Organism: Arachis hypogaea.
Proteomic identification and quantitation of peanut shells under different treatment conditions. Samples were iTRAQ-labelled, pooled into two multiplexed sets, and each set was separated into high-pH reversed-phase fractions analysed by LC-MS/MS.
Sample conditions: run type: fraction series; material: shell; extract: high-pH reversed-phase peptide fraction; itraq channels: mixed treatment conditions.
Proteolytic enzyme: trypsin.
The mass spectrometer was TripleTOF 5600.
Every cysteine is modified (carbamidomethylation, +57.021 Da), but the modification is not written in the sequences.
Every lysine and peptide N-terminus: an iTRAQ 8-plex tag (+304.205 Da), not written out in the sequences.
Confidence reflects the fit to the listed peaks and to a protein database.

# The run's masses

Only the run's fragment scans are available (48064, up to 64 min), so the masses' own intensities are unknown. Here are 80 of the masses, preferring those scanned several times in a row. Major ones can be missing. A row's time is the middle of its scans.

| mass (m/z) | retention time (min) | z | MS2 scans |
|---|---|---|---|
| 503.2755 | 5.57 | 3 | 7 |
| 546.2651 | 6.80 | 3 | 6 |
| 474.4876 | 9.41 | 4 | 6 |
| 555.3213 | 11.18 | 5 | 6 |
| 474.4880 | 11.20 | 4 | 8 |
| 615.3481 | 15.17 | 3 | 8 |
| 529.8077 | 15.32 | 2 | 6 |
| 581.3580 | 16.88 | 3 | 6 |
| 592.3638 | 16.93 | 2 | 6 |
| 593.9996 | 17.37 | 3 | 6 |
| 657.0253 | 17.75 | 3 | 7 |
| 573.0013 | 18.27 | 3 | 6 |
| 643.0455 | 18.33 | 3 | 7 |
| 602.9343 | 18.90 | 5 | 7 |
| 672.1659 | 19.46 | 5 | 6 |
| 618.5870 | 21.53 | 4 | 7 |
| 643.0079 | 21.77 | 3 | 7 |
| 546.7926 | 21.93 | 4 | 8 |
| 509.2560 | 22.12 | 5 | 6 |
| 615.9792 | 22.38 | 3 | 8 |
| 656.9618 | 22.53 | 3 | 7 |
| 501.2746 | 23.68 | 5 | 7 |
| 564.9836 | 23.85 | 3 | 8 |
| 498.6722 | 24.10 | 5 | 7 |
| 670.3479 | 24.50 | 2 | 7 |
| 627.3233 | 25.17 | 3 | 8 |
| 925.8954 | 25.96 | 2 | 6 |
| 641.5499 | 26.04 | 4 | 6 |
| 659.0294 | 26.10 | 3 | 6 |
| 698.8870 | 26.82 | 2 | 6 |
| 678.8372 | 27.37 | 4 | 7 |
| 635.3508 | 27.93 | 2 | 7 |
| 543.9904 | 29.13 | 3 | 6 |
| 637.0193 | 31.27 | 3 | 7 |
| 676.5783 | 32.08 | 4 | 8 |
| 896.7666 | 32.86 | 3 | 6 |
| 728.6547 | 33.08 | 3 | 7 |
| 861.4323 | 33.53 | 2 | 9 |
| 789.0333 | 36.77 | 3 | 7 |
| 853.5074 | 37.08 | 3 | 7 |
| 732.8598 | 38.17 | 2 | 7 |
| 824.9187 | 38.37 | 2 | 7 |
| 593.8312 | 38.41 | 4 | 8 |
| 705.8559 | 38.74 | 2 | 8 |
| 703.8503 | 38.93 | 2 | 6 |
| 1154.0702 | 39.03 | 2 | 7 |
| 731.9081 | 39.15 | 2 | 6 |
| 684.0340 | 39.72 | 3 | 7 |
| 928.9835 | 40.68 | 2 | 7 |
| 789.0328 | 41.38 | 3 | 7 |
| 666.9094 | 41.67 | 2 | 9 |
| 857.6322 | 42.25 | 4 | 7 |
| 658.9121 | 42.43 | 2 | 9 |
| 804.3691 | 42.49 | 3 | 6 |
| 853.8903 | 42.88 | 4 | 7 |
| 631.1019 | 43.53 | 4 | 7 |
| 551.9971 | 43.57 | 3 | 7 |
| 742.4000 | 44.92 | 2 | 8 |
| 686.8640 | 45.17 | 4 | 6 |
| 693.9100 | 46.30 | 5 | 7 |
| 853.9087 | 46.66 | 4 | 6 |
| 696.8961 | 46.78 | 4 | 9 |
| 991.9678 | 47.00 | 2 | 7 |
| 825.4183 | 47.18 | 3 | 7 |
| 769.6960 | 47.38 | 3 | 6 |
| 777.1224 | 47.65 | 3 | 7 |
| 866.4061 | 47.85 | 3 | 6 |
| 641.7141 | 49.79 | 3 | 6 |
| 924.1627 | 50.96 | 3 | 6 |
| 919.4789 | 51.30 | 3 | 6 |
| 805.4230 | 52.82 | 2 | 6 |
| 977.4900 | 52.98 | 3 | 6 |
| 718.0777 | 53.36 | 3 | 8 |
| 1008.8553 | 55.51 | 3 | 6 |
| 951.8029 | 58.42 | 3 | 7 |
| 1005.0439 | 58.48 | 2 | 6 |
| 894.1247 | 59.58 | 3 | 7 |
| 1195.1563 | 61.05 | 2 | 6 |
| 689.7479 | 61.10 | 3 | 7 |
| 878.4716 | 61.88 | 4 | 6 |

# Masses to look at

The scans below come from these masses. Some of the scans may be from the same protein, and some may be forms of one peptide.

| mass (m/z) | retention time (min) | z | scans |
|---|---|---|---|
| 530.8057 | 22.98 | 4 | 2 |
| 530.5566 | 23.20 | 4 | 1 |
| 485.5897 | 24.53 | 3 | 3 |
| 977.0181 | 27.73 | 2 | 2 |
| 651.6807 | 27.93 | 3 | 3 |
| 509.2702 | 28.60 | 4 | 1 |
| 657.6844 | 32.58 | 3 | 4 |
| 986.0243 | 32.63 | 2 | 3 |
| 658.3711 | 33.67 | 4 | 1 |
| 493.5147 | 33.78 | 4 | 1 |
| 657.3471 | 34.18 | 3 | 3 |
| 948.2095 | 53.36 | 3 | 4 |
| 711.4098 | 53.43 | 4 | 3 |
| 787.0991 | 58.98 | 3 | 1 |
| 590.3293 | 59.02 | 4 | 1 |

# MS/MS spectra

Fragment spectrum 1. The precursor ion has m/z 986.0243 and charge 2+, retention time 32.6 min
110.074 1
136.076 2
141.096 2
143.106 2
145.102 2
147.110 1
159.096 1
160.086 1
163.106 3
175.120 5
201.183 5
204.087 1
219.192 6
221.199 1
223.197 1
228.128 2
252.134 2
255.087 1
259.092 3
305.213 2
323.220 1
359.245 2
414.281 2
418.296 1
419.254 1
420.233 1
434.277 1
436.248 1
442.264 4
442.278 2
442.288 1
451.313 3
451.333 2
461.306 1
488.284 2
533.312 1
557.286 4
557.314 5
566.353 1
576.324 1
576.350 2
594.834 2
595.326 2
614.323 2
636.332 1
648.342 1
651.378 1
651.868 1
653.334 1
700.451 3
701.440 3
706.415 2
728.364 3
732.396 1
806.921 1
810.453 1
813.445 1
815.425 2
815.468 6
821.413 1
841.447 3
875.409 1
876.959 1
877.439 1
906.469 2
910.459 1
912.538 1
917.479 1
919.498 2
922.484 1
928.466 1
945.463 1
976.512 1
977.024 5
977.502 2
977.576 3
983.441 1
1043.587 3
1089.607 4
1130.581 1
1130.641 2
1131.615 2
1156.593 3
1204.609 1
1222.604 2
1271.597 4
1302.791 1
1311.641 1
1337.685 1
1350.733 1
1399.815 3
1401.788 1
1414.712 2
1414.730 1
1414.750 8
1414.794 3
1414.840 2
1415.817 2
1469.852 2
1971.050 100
Shortlist:
  HN(+0.98)GNISLDDVIEIAR | 98%
Source protein: 60S ribosomal protein L12 (Ahy_A03g016877, A0A445E4L8)
Fragment annotation:
- 175.120: y1 +R
- 359.245: y3 +IA
- 488.284: y4 +E
- 815.468: y7 +DVI
- 1043.587: y9 +LD
- 1414.750: y13
- 442.278: b1 +H
- 614.323: b3 +N(+0.98)G
- 728.364: b4 +N
- 841.447: b5 +I
- 928.466: b6 +S
- 1156.593: b8 +LD
- 1271.597: b9 +D
- 806.921: b12^2+ +VIE
- 557.286: y10-NH3^2+
- 910.459: b6-H2O
- 414.281: a1
- 977.024: precursor-H2O^2+
- 977.502: precursor-NH3^2+
- 1971.050: precursor
- 110.074: imm(H)
- 305.213: tag ion

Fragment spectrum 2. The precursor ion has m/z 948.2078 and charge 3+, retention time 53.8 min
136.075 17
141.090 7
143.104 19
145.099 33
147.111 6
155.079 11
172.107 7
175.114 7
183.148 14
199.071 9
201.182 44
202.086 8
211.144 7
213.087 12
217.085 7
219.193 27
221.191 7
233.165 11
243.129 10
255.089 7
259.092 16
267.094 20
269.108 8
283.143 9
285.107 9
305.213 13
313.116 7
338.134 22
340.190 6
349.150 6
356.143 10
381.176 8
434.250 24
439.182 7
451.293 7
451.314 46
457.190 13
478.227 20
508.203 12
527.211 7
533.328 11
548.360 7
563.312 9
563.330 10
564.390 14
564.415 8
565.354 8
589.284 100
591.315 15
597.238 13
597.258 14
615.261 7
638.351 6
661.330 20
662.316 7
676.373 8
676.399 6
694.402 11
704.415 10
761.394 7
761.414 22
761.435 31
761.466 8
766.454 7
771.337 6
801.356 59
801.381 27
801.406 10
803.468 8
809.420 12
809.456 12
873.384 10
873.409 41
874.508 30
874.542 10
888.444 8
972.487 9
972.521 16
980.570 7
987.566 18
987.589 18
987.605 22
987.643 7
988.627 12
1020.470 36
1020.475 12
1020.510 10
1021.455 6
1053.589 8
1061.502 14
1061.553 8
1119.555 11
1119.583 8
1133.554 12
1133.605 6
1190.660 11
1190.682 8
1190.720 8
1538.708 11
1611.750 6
Shortlist:
  EVIDIIPPGPELLVSEGESIK | 90%
Source protein: Cytochrome f (petA, A0A191UJ85)
Fragment annotation:
- 451.314: y1 +K
- 1053.589: y7
- 434.250: b1 +E
- 533.328: b2 +V
- 761.435: b4 +ID
- 874.508: b5 +I
- 987.605: b6 +I
- 305.213: tag ion

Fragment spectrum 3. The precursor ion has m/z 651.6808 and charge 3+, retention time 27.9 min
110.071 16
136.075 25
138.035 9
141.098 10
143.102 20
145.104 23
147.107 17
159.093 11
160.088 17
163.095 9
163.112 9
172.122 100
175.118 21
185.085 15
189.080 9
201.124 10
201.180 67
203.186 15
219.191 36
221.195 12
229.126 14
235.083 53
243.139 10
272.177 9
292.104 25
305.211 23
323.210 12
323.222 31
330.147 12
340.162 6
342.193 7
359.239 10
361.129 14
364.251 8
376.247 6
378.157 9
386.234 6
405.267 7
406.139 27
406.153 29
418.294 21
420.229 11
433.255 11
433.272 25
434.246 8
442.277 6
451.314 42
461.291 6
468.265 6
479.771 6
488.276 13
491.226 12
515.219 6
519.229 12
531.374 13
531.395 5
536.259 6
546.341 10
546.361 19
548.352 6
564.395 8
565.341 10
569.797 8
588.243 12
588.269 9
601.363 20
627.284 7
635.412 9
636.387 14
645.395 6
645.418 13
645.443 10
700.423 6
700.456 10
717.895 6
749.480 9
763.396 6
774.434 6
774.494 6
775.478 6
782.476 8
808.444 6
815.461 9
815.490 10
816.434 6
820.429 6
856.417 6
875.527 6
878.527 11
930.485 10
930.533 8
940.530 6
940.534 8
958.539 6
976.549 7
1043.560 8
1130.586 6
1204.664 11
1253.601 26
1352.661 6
Shortlist:
  HN(-17.03)GNISLDDVIEIAR | 20%
  HNGN(-17.03)ISLDDVIEIAR | 20%
  something else | 60%
Too few site-determining ions to place the modification firmly.
Source protein: 60S ribosomal protein L12 (Ahy_A03g016877, A0A445E4L8), if the peptide is right
Fragment annotation, taking the likeliest candidate:
- 175.118: y1 +R
- 359.239: y3 +IA
- 488.276: y4 +E
- 601.363: y5 +I
- 700.423: y6 +V
- 815.461: y7 +D
- 930.485: y8 +D
- 1043.560: y9 +L
- 1130.586: y10 +S
- 442.277: b1 +H
- 569.797: b8^2+
- 1253.601: b9 +D
- 1352.661: b10 +V
- 229.126: y2-NH3
- 110.071: imm(H)
- 305.211: tag ion

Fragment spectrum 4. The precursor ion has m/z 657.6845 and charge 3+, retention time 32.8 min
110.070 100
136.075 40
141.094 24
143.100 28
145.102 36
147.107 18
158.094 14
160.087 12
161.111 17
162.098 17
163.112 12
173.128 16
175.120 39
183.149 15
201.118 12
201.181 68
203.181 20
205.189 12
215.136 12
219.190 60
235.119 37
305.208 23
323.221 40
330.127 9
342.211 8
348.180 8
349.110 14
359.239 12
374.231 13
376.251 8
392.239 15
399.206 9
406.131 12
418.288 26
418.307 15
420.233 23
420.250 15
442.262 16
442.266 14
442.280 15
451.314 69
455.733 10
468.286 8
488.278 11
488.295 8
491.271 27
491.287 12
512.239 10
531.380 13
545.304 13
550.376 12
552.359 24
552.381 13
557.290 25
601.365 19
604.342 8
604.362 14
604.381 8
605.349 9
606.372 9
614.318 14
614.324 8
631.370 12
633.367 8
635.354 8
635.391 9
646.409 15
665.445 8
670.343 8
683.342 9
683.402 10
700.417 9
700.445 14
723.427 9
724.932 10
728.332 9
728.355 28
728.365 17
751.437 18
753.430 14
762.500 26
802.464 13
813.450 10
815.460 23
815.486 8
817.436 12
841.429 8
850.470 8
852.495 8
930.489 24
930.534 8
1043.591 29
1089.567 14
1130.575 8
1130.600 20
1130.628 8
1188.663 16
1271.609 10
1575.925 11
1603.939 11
The same neutral mass as scan 1, at another charge and at about the same time. The peaks in common include that scan's b3, b4, b9, y1, y3, y4, y7 and y9.
Shortlist:
  HN(+0.98)GNISLDDVIEIAR | 98%
Source protein: 60S ribosomal protein L12 (Ahy_A03g016877, A0A445E4L8)
Fragment annotation:
- 175.120: y1 +R
- 359.239: y3 +IA
- 488.278: y4 +E
- 601.365: y5 +I
- 700.445: y6 +V
- 815.460: y7 +D
- 930.489: y8 +D
- 1043.591: y9 +L
- 1130.600: y10 +S
- 442.266: b1 +H
- 557.290: b2 +N(+0.98)
- 614.318: b3 +G
- 728.365: b4 +N
- 1271.609: b9
- 158.094: y1-NH3
- 342.211: y3-NH3
- 683.402: y6-NH3
- 455.733: b6-H2O^2+
- 330.127: internal DDV
- 110.070: imm(H)

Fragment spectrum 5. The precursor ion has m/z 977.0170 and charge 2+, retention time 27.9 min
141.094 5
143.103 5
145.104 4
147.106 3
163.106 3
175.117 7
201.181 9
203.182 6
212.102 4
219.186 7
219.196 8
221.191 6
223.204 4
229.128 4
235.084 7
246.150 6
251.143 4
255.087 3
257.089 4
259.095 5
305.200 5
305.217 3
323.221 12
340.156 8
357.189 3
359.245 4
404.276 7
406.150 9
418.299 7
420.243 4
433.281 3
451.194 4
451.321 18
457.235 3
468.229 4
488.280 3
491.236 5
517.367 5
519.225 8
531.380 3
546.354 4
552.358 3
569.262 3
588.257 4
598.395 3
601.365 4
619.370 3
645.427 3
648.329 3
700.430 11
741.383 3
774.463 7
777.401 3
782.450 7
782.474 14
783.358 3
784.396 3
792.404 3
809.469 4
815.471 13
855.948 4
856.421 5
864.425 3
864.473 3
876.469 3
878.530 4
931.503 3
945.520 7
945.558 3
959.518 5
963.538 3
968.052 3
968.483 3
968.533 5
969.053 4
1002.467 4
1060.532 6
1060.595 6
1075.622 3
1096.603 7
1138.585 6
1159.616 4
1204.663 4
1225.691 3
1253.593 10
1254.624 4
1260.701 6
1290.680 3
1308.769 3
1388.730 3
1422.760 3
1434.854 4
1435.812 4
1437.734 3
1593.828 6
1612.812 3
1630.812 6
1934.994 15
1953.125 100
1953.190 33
Shortlist:
  HNGN(-17.03)ISLDDVIEIAR | 20%
  HN(-17.03)GNISLDDVIEIAR | 20%
  something else | 60%
Too few site-determining ions to place the modification firmly.
Source protein: 60S ribosomal protein L12 (Ahy_A03g016877, A0A445E4L8), if the peptide is right
Fragment annotation, taking the likeliest candidate:
- 175.117: y1 +R
- 359.245: y3 +IA
- 488.280: y4 +E
- 601.365: y5 +I
- 700.430: y6 +V
- 815.471: y7 +D
- 1138.585: b8
- 1253.593: b9 +D
- 229.128: y2-NH3
- 457.235: y8-NH3^2+
- 1225.691: y11-H2O

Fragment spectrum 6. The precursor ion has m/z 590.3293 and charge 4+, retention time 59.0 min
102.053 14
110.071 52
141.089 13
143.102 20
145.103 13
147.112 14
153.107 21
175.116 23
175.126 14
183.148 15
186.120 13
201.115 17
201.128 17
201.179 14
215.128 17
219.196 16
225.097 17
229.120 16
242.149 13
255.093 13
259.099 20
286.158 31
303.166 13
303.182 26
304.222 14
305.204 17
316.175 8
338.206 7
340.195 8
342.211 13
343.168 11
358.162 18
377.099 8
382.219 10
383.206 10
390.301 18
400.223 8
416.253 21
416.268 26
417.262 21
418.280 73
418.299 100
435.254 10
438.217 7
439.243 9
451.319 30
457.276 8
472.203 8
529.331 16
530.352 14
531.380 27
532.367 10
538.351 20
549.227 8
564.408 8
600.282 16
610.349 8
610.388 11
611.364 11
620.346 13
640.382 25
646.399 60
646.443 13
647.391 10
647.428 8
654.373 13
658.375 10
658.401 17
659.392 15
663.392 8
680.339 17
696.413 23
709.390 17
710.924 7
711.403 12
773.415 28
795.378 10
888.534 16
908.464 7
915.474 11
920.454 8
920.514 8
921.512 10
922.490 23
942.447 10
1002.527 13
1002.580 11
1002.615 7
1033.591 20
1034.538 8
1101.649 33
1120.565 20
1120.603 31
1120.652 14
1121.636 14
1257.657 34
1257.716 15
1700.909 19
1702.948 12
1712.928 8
Shortlist:
  LLDLENVHSLFDELIQR | 99%
Source protein: Disease resistance R13L4/SHOC-2-like LRR domain-containing protein (Ahy_Scaffold1g107237, A0A444WV47)
Fragment annotation:
- 175.116: y1 +R
- 303.182: y2 +Q
- 416.268: y3 +I
- 658.401: y5 +EL
- 773.415: y6 +D
- 1120.603: y9 +SLF
- 1257.657: y10 +H
- 1712.928: y14
- 418.299: b1 +L
- 531.380: b2 +L
- 646.399: b3 +D
- 888.534: b5 +LE
- 1002.580: b6 +N
- 1101.649: b7 +V
- 1700.909: b12
- 915.474: b13^2+ +E
- 640.382: y5-H2O
- 654.373: b9-H2O^2+
- 711.403: b10-NH3^2+
- 390.301: a1
- 358.162: internal DLE
- 472.203: internal DLEN
- 102.053: imm(E)
- 110.071: imm(H)

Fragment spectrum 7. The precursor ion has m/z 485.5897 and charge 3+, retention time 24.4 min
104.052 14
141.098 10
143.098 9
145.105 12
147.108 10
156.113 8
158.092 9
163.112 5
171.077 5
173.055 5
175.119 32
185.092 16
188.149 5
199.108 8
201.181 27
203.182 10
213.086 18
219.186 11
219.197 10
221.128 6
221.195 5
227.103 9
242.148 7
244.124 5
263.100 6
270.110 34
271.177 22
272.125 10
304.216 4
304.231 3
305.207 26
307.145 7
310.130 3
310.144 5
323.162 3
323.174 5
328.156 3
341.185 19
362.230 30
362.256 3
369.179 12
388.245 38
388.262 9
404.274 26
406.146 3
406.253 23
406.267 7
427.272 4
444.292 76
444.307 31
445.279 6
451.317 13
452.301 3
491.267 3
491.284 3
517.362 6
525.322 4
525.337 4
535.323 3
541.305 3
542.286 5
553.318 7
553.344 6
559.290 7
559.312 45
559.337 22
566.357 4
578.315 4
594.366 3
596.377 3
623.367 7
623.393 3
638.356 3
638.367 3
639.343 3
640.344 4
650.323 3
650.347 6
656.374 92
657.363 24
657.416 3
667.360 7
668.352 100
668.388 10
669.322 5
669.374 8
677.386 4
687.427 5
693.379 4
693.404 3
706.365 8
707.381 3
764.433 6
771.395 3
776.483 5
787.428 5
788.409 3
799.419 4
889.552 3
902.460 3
Shortlist:
  TFDMPDGVIR | 99%
Source protein: BAG domain-containing protein (Ahy_B03g067376, A0A445A6Q1)
Fragment annotation:
- 175.119: y1 +R
- 444.292: y4 +GVI
- 559.312: y5 +D
- 656.374: y6 +P
- 787.428: y7 +M
- 406.253: b1 +T
- 553.318: b2 +F
- 668.352: b3 +D
- 158.092: y1-NH3
- 271.177: y2-NH3
- 427.272: y4-NH3
- 541.305: y5-H2O
- 542.286: y5-NH3
- 638.367: y6-H2O
- 639.343: y6-NH3
- 535.323: b2-H2O
- 650.347: b3-H2O
- 525.337: a2
- 270.110: internal PDG
- 272.125: internal DGV
- 369.179: internal PDGV
- 104.052: imm(M)

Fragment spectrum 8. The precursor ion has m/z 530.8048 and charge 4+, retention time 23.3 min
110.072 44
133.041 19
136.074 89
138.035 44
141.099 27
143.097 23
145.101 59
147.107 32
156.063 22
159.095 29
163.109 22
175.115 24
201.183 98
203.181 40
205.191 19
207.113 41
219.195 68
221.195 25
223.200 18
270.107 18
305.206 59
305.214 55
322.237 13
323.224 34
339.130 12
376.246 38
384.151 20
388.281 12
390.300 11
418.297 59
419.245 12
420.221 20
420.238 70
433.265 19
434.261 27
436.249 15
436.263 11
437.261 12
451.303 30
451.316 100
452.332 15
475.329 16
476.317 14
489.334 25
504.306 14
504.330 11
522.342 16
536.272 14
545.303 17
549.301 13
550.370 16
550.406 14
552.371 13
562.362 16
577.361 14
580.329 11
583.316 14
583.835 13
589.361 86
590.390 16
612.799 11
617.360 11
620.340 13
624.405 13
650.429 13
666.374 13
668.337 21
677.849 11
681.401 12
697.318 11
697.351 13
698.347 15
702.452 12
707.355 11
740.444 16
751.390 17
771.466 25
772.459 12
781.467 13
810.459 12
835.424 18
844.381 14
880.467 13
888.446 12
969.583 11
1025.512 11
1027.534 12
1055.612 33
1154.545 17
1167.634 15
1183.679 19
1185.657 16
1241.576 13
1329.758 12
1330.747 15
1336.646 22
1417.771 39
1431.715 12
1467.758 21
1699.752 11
Shortlist:
  LGNLSFQSYRPTK via the M+1 peak | 75%
  LGNLSFQ(+0.98)SYRPTK | 20%
A deamidated peptide is hard to tell from a heavier isotope of the unmodified one.
Source protein: Cytochrome f (petA, A0A191UJ85)
Fragment annotation, taking the likeliest candidate:
- 451.316: y1 +K
- 552.371: y2 +T
- 1055.612: y6
- 1183.679: y7 +Q
- 1330.747: y8 +F
- 1417.771: y9 +S
- 418.297: b1 +L
- 589.361: b3 +GN
- 702.452: b4 +L
- 583.835: y7-NH3^2+
- 771.466: b5-H2O
- 772.459: b5-NH3
- 390.300: a1
- 136.074: imm(Y)
- 305.214: tag ion

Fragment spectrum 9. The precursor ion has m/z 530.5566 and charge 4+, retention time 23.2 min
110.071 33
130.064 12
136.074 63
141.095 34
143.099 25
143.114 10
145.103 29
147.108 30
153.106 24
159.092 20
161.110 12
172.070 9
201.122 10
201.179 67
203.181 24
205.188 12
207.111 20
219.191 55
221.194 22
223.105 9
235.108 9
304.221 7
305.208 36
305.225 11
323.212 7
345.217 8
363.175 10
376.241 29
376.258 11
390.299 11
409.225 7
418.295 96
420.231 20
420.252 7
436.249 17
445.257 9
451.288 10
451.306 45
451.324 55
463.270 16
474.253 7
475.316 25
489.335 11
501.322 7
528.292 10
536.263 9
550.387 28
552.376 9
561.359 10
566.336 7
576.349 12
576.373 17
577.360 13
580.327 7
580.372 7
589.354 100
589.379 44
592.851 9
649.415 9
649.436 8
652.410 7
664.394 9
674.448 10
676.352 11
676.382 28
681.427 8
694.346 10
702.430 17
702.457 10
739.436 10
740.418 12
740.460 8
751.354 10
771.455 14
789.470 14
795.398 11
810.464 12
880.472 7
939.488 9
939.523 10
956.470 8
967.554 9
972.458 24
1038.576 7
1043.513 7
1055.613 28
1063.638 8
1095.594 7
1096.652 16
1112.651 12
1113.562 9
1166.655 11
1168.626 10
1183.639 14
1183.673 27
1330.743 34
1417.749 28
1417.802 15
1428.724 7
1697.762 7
Shortlist:
  LGNLSFQSYRPTK | 99%
Source protein: Cytochrome f (petA, A0A191UJ85)
Fragment annotation:
- 451.324: y1 +K
- 552.376: y2 +T
- 649.415: y3 +P
- 1055.613: y6 +SYR
- 1183.673: y7 +Q
- 1330.743: y8 +F
- 1417.749: y9 +S
- 418.295: b1 +L
- 475.316: b2 +G
- 589.354: b3 +N
- 702.457: b4 +L
- 789.470: b5 +S
- 1038.576: y6-NH3
- 1166.655: y7-NH3
- 771.455: b5-H2O
- 390.299: a1
- 561.359: a3
- 674.448: a4
- 136.074: imm(Y)

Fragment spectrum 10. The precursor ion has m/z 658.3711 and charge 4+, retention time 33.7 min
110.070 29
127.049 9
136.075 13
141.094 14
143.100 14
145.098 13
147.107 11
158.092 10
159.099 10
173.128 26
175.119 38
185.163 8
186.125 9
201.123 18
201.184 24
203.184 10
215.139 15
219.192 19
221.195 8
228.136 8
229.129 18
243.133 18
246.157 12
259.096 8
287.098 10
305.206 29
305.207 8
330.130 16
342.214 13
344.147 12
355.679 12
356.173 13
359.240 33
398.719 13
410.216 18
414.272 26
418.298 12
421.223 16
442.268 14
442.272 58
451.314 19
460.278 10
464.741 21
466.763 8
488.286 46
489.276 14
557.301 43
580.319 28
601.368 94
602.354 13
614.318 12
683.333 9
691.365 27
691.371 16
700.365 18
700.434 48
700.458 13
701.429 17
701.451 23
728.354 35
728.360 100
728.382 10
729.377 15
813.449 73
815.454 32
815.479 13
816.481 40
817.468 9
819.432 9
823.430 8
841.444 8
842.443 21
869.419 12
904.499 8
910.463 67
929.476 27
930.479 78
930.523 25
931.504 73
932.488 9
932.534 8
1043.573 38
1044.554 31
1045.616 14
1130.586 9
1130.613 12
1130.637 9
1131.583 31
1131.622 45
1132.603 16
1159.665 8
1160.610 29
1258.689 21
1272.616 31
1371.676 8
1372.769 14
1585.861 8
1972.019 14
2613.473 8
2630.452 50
Compared with scan 1, the neutral mass is about 659.42 Da heavier. Shared peaks include scan 1's y1, y3, y4, y7 and y9.
Shortlist:
  NIKHN(+0.98)GNISLDDVIEIAR | 65%
  NIKHNGN(+0.98)ISLDDVIEIAR | 10%
  N(+0.98)IKHNGNISLDDVIEIAR | 10%
  something else | 15%
Source protein: 60S ribosomal protein L12 (Ahy_A03g016877, A0A445E4L8)
Fragment annotation, taking the likeliest candidate:
- 175.119: y1 +R
- 246.157: y2 +A
- 359.240: y3 +I
- 488.286: y4 +E
- 601.368: y5 +I
- 700.434: y6 +V
- 815.454: y7 +D
- 930.479: y8 +D
- 1043.573: y9 +L
- 1130.613: y10 +S
- 158.092: y1-NH3
- 229.129: y2-NH3
- 342.214: y3-NH3
- 557.301: y10-NH3^2+
- 287.098: internal N(+0.98)GN
- 330.130: internal DDV
- 344.147: internal LDD
- 110.070: imm(H)

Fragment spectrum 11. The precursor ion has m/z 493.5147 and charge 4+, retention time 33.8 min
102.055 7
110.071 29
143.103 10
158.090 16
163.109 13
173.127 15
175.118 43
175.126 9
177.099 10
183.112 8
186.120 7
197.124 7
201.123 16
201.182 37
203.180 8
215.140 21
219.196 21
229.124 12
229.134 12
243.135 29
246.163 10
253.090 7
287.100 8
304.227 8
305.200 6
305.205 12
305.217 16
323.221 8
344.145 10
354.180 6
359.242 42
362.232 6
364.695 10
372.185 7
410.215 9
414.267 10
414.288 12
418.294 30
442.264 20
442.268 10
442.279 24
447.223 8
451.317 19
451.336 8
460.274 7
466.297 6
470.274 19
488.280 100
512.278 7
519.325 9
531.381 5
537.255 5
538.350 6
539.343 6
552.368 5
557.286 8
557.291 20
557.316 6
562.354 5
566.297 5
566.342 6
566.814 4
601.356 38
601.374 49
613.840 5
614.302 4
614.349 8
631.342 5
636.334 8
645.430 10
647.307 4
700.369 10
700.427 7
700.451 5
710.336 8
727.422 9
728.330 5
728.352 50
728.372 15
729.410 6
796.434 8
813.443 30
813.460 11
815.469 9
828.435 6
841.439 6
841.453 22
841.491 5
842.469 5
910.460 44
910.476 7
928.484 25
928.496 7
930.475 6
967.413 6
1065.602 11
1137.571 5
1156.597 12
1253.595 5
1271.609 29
The same neutral mass as scan 4, at another charge. The peaks in common include scan 4's b4, b9, y1, y3, y4, y5, y7 and y8.
Shortlist:
  HN(+0.98)GNISLDDVIEIAR | 95%
Source protein: 60S ribosomal protein L12 (Ahy_A03g016877, A0A445E4L8)
Fragment annotation:
- 175.118: y1 +R
- 359.242: y3 +IA
- 488.280: y4 +E
- 601.374: y5 +I
- 700.427: y6 +V
- 815.469: y7 +D
- 930.475: y8 +D
- 442.268: b1 +H
- 557.291: b2 +N(+0.98)
- 728.372: b4 +GN
- 841.453: b5 +I
- 928.484: b6 +S
- 1156.597: b8 +LD
- 1271.609: b9 +D
- 158.090: y1-NH3
- 229.134: y2-NH3
- 470.274: y4-H2O
- 613.840: y11-NH3^2+
- 910.476: b6-H2O
- 512.278: b7-H2O^2+
- 1253.595: b9-H2O
- 700.369: a4
- 287.100: internal N(+0.98)GN
- 344.145: internal LDD
- 372.185: internal GNIS
- 102.055: imm(E)
- 110.071: imm(H)

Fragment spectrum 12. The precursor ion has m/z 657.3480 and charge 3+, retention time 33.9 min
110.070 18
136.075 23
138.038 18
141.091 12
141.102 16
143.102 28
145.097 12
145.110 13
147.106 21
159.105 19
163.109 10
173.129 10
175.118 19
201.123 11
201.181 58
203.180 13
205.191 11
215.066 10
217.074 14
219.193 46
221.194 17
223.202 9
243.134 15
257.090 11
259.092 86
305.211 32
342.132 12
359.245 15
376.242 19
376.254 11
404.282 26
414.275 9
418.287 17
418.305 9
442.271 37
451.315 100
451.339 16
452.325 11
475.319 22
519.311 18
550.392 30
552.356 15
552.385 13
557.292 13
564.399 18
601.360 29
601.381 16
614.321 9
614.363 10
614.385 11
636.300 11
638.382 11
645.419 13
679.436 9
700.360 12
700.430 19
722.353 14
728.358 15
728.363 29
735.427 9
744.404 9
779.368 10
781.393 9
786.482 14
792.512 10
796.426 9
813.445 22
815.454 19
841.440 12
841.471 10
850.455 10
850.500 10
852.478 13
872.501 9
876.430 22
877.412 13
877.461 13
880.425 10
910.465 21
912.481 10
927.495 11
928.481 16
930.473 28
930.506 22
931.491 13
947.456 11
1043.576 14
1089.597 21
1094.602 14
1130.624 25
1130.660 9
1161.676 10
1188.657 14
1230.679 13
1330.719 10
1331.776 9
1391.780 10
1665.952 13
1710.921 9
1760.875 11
Compared with scan 11, this peptide measures about 1.01 Da lighter. The peaks in common include that scan's b1, y1, y3, y5, y6, y7 and y8. Moved by the same mass: that scan's b6 to 927.495.
Shortlist:
  HNGNISLDDVIEIAR | 90%
Source protein: 60S ribosomal protein L12 (Ahy_A03g016877, A0A445E4L8)
Fragment annotation:
- 175.118: y1 +R
- 359.245: y3 +IA
- 601.360: y5 +IE
- 700.430: y6 +V
- 815.454: y7 +D
- 930.473: y8 +D
- 1043.576: y9 +L
- 1130.624: y10 +S
- 442.271: b1 +H
- 927.495: b6
- 912.481: y8-H2O
- 557.292: y10-NH3^2+
- 910.465: b6-NH3
- 414.275: a1
- 110.070: imm(H)
- 305.211: tag ion

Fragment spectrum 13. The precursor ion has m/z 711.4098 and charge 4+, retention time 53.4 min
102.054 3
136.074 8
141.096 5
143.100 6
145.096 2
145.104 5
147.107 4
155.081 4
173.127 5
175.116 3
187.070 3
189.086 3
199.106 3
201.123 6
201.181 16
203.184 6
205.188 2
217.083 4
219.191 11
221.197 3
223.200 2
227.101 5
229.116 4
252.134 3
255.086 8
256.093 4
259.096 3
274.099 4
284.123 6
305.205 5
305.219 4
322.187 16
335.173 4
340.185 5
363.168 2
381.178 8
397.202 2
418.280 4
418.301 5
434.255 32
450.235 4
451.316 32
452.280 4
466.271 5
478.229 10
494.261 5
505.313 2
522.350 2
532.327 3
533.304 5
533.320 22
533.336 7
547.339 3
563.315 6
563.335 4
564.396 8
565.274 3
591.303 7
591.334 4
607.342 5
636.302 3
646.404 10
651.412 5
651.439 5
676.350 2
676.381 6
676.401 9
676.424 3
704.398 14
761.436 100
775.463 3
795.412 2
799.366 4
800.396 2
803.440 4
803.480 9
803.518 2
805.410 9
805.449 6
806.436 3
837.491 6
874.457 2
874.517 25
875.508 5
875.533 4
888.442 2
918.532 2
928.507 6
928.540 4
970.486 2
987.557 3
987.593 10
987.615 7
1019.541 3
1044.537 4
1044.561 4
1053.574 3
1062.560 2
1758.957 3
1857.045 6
Same neutral mass as scan 2, in a different charge state and at about the same time. Recurring here: that scan's b1, b2, b4, b5, b6, y1 and y7.
Shortlist:
  EVIDIIPPGPELLVSEGESIK | 99%
Source protein: Cytochrome f (petA, A0A191UJ85)
Fragment annotation:
- 451.316: y1 +K
- 564.396: y2 +I
- 651.439: y3 +S
- 837.491: y5 +GE
- 1053.574: y7 +SE
- 1758.957: y14
- 928.507: y15^2+ +P
- 434.255: b1 +E
- 533.320: b2 +V
- 646.404: b3 +I
- 761.436: b4 +D
- 874.517: b5 +I
- 987.593: b6 +I
- 252.134: internal PPG
- 256.093: internal SEG-H2O
- 274.099: internal SEG
- 284.123: internal GPE
- 340.185: internal PEL
- 478.229: internal PPGPE
- 494.261: internal PGPEL
- 607.342: internal PGPELL
- 102.054: imm(E)

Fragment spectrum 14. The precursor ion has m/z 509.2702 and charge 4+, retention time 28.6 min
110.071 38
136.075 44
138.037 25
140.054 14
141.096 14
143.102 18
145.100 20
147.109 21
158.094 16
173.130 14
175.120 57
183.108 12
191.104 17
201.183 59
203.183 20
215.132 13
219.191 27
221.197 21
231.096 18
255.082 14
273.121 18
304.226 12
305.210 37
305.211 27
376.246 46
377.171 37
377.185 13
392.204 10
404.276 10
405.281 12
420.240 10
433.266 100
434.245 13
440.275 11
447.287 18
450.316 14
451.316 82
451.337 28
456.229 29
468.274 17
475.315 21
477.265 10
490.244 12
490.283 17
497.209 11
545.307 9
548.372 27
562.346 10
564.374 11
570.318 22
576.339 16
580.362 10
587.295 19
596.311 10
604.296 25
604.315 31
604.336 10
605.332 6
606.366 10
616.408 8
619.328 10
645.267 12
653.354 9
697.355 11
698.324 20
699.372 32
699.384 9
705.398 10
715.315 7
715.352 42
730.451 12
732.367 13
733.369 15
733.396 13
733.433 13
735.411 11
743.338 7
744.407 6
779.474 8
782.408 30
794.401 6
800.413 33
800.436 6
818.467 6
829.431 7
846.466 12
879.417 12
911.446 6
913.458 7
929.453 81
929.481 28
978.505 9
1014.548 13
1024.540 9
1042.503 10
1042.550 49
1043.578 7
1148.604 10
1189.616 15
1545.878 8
Shortlist:
  QHETELFLQNLSDR | 99%
Source protein: BAG domain-containing protein (Ahy_B03g067376, A0A445A6Q1)
Fragment annotation:
- 175.120: y1 +R
- 377.171: y3 +SD
- 604.296: y5 +NL
- 732.367: y6 +Q
- 433.266: b1 +Q
- 570.318: b2 +H
- 699.372: b3 +E
- 800.413: b4 +T
- 929.453: b5 +E
- 1042.550: b6 +L
- 1189.616: b7 +F
- 829.431: b11^2+
- 158.094: y1-NH3
- 273.121: y2-NH3
- 782.408: b4-H2O
- 392.204: b4-NH3^2+
- 911.446: b5-H2O
- 456.229: b5-H2O^2+
- 1024.540: b6-H2O
- 405.281: a1
- 1014.548: a6
- 110.071: imm(H)
- 305.210: tag ion

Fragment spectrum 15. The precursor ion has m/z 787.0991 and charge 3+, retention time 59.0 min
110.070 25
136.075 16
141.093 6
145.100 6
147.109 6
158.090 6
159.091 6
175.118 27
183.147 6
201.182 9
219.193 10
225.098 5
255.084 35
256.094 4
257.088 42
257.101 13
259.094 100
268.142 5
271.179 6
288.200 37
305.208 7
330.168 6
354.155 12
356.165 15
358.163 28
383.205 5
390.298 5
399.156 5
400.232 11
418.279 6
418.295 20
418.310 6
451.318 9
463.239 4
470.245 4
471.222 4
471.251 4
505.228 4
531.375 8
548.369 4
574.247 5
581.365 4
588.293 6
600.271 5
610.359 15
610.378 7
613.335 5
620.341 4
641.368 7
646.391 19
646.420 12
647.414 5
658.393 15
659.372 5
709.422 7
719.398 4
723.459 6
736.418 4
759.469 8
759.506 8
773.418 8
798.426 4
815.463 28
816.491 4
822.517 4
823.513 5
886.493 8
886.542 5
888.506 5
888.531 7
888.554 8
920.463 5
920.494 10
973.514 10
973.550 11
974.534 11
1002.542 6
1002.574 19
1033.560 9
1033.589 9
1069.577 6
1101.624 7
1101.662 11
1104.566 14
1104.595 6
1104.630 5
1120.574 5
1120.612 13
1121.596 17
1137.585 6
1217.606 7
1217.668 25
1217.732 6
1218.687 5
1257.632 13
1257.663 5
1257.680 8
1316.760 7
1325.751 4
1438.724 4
Shortlist:
  LLDLENVHSLFDELIQR via the M+1 peak | 98%
Source protein: Disease resistance R13L4/SHOC-2-like LRR domain-containing protein (Ahy_Scaffold1g107237, A0A444WV47)
Fragment annotation:
- 175.118: y1 +R
- 658.393: y5
- 773.418: y6 +D
- 920.494: y7 +F
- 1033.560: y8 +L
- 1120.612: y9 +S
- 1257.663: y10 +H
- 418.295: b1 +L
- 531.375: b2 +L
- 646.420: b3 +D
- 759.506: b4 +L
- 888.531: b5 +E
- 1002.574: b6 +N
- 1101.662: b7 +V
- 1325.751: b9 +HS
- 158.090: y1-NH3
- 641.368: y5-NH3
- 390.298: a1
- 358.163: internal DLE
- 505.228: internal LFDE
- 110.070: imm(H)

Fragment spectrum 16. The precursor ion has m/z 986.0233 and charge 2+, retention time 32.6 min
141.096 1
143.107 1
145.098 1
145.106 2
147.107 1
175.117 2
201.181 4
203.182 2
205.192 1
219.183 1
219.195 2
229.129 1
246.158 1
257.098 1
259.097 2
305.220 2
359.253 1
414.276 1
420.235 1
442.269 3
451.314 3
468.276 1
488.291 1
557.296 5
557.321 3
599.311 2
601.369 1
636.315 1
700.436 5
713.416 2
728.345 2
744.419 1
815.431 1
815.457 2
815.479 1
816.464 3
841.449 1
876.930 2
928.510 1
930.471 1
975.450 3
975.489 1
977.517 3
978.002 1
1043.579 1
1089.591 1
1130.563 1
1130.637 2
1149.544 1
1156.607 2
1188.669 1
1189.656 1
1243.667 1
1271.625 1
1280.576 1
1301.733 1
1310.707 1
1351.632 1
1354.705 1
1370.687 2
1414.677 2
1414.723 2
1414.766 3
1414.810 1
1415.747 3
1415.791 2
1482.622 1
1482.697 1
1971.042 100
The same neutral mass as scan 4, in a different charge state and at about the same time. Recurring here: scan 4's b2, b9, y1, y5, y6, y7, y8 and y9.
Shortlist:
  HN(+0.98)GNISLDDVIEIAR | 98%
Source protein: 60S ribosomal protein L12 (Ahy_A03g016877, A0A445E4L8)
Fragment annotation:
- 175.117: y1 +R
- 246.158: y2 +A
- 488.291: y4 +EI
- 601.369: y5 +I
- 700.436: y6 +V
- 815.457: y7 +D
- 930.471: y8 +D
- 1043.579: y9 +L
- 1243.667: y11 +IS
- 1414.766: y13 +GN
- 442.269: b1 +H
- 557.296: b2 +N(+0.98)
- 841.449: b5 +GNI
- 1156.607: b8 +SLD
- 1271.625: b9 +D
- 636.315: b9^2+
- 1370.687: b10 +V
- 229.129: y2-NH3
- 414.276: a1
- 977.517: precursor-NH3^2+
- 1971.042: precursor

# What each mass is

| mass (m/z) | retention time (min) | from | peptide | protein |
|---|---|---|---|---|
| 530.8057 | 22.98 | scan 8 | LGNLSFQSYRPTK via the M+1 peak (uncertain) | petA |
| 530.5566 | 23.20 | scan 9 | LGNLSFQSYRPTK | petA |
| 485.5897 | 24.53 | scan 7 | TFDMPDGVIR | BAG domain-containing protein (A0A445A6Q1) |
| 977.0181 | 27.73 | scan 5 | HNGN(-17.03)ISLDDVIEIAR (only a guess) | 60S ribosomal protein L12 (A0A445E4L8), if the peptide is right |
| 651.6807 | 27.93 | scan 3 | HN(-17.03)GNISLDDVIEIAR (only a guess) | 60S ribosomal protein L12 (A0A445E4L8), if the peptide is right |
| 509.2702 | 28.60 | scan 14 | QHETELFLQNLSDR | BAG domain-containing protein (A0A445A6Q1) |
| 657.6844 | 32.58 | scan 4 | HN(+0.98)GNISLDDVIEIAR | 60S ribosomal protein L12 (A0A445E4L8) |
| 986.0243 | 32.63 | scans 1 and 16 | HN(+0.98)GNISLDDVIEIAR | 60S ribosomal protein L12 (A0A445E4L8) |
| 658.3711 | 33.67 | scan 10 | NIKHN(+0.98)GNISLDDVIEIAR (uncertain) | 60S ribosomal protein L12 (A0A445E4L8) |
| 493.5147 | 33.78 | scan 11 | HN(+0.98)GNISLDDVIEIAR | 60S ribosomal protein L12 (A0A445E4L8) |
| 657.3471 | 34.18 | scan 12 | HNGNISLDDVIEIAR | 60S ribosomal protein L12 (A0A445E4L8) |
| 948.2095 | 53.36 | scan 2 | EVIDIIPPGPELLVSEGESIK | petA |
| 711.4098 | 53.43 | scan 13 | EVIDIIPPGPELLVSEGESIK | petA |
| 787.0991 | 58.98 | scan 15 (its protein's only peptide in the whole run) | LLDLENVHSLFDELIQR via the M+1 peak | Disease resistance R13L4/SHOC-2-like LRR domain-containing protein (A0A444WV47) (rests on one peptide) |
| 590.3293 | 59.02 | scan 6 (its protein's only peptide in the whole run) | LLDLENVHSLFDELIQR | Disease resistance R13L4/SHOC-2-like LRR domain-containing protein (A0A444WV47) (rests on one peptide) |

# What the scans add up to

- Scans 1, 4, 10, 11, 12 and 16: 2 peptides of 60S ribosomal protein L12 (Ahy_A03g016877, A0A445E4L8). These scans cover residues 98-115 of its 166 residues. Scans 3 and 5 may belong here too.
- Scans 2, 8, 9 and 13: 2 peptides of Cytochrome f (petA, A0A191UJ85). These scans cover residues 132-144 and 237-257 of its 320 residues.
- Scans 7 and 14: 2 peptides of BAG domain-containing protein (Ahy_B03g067376, A0A445A6Q1). These scans cover residues 94-107 and 403-412 of its 440 residues.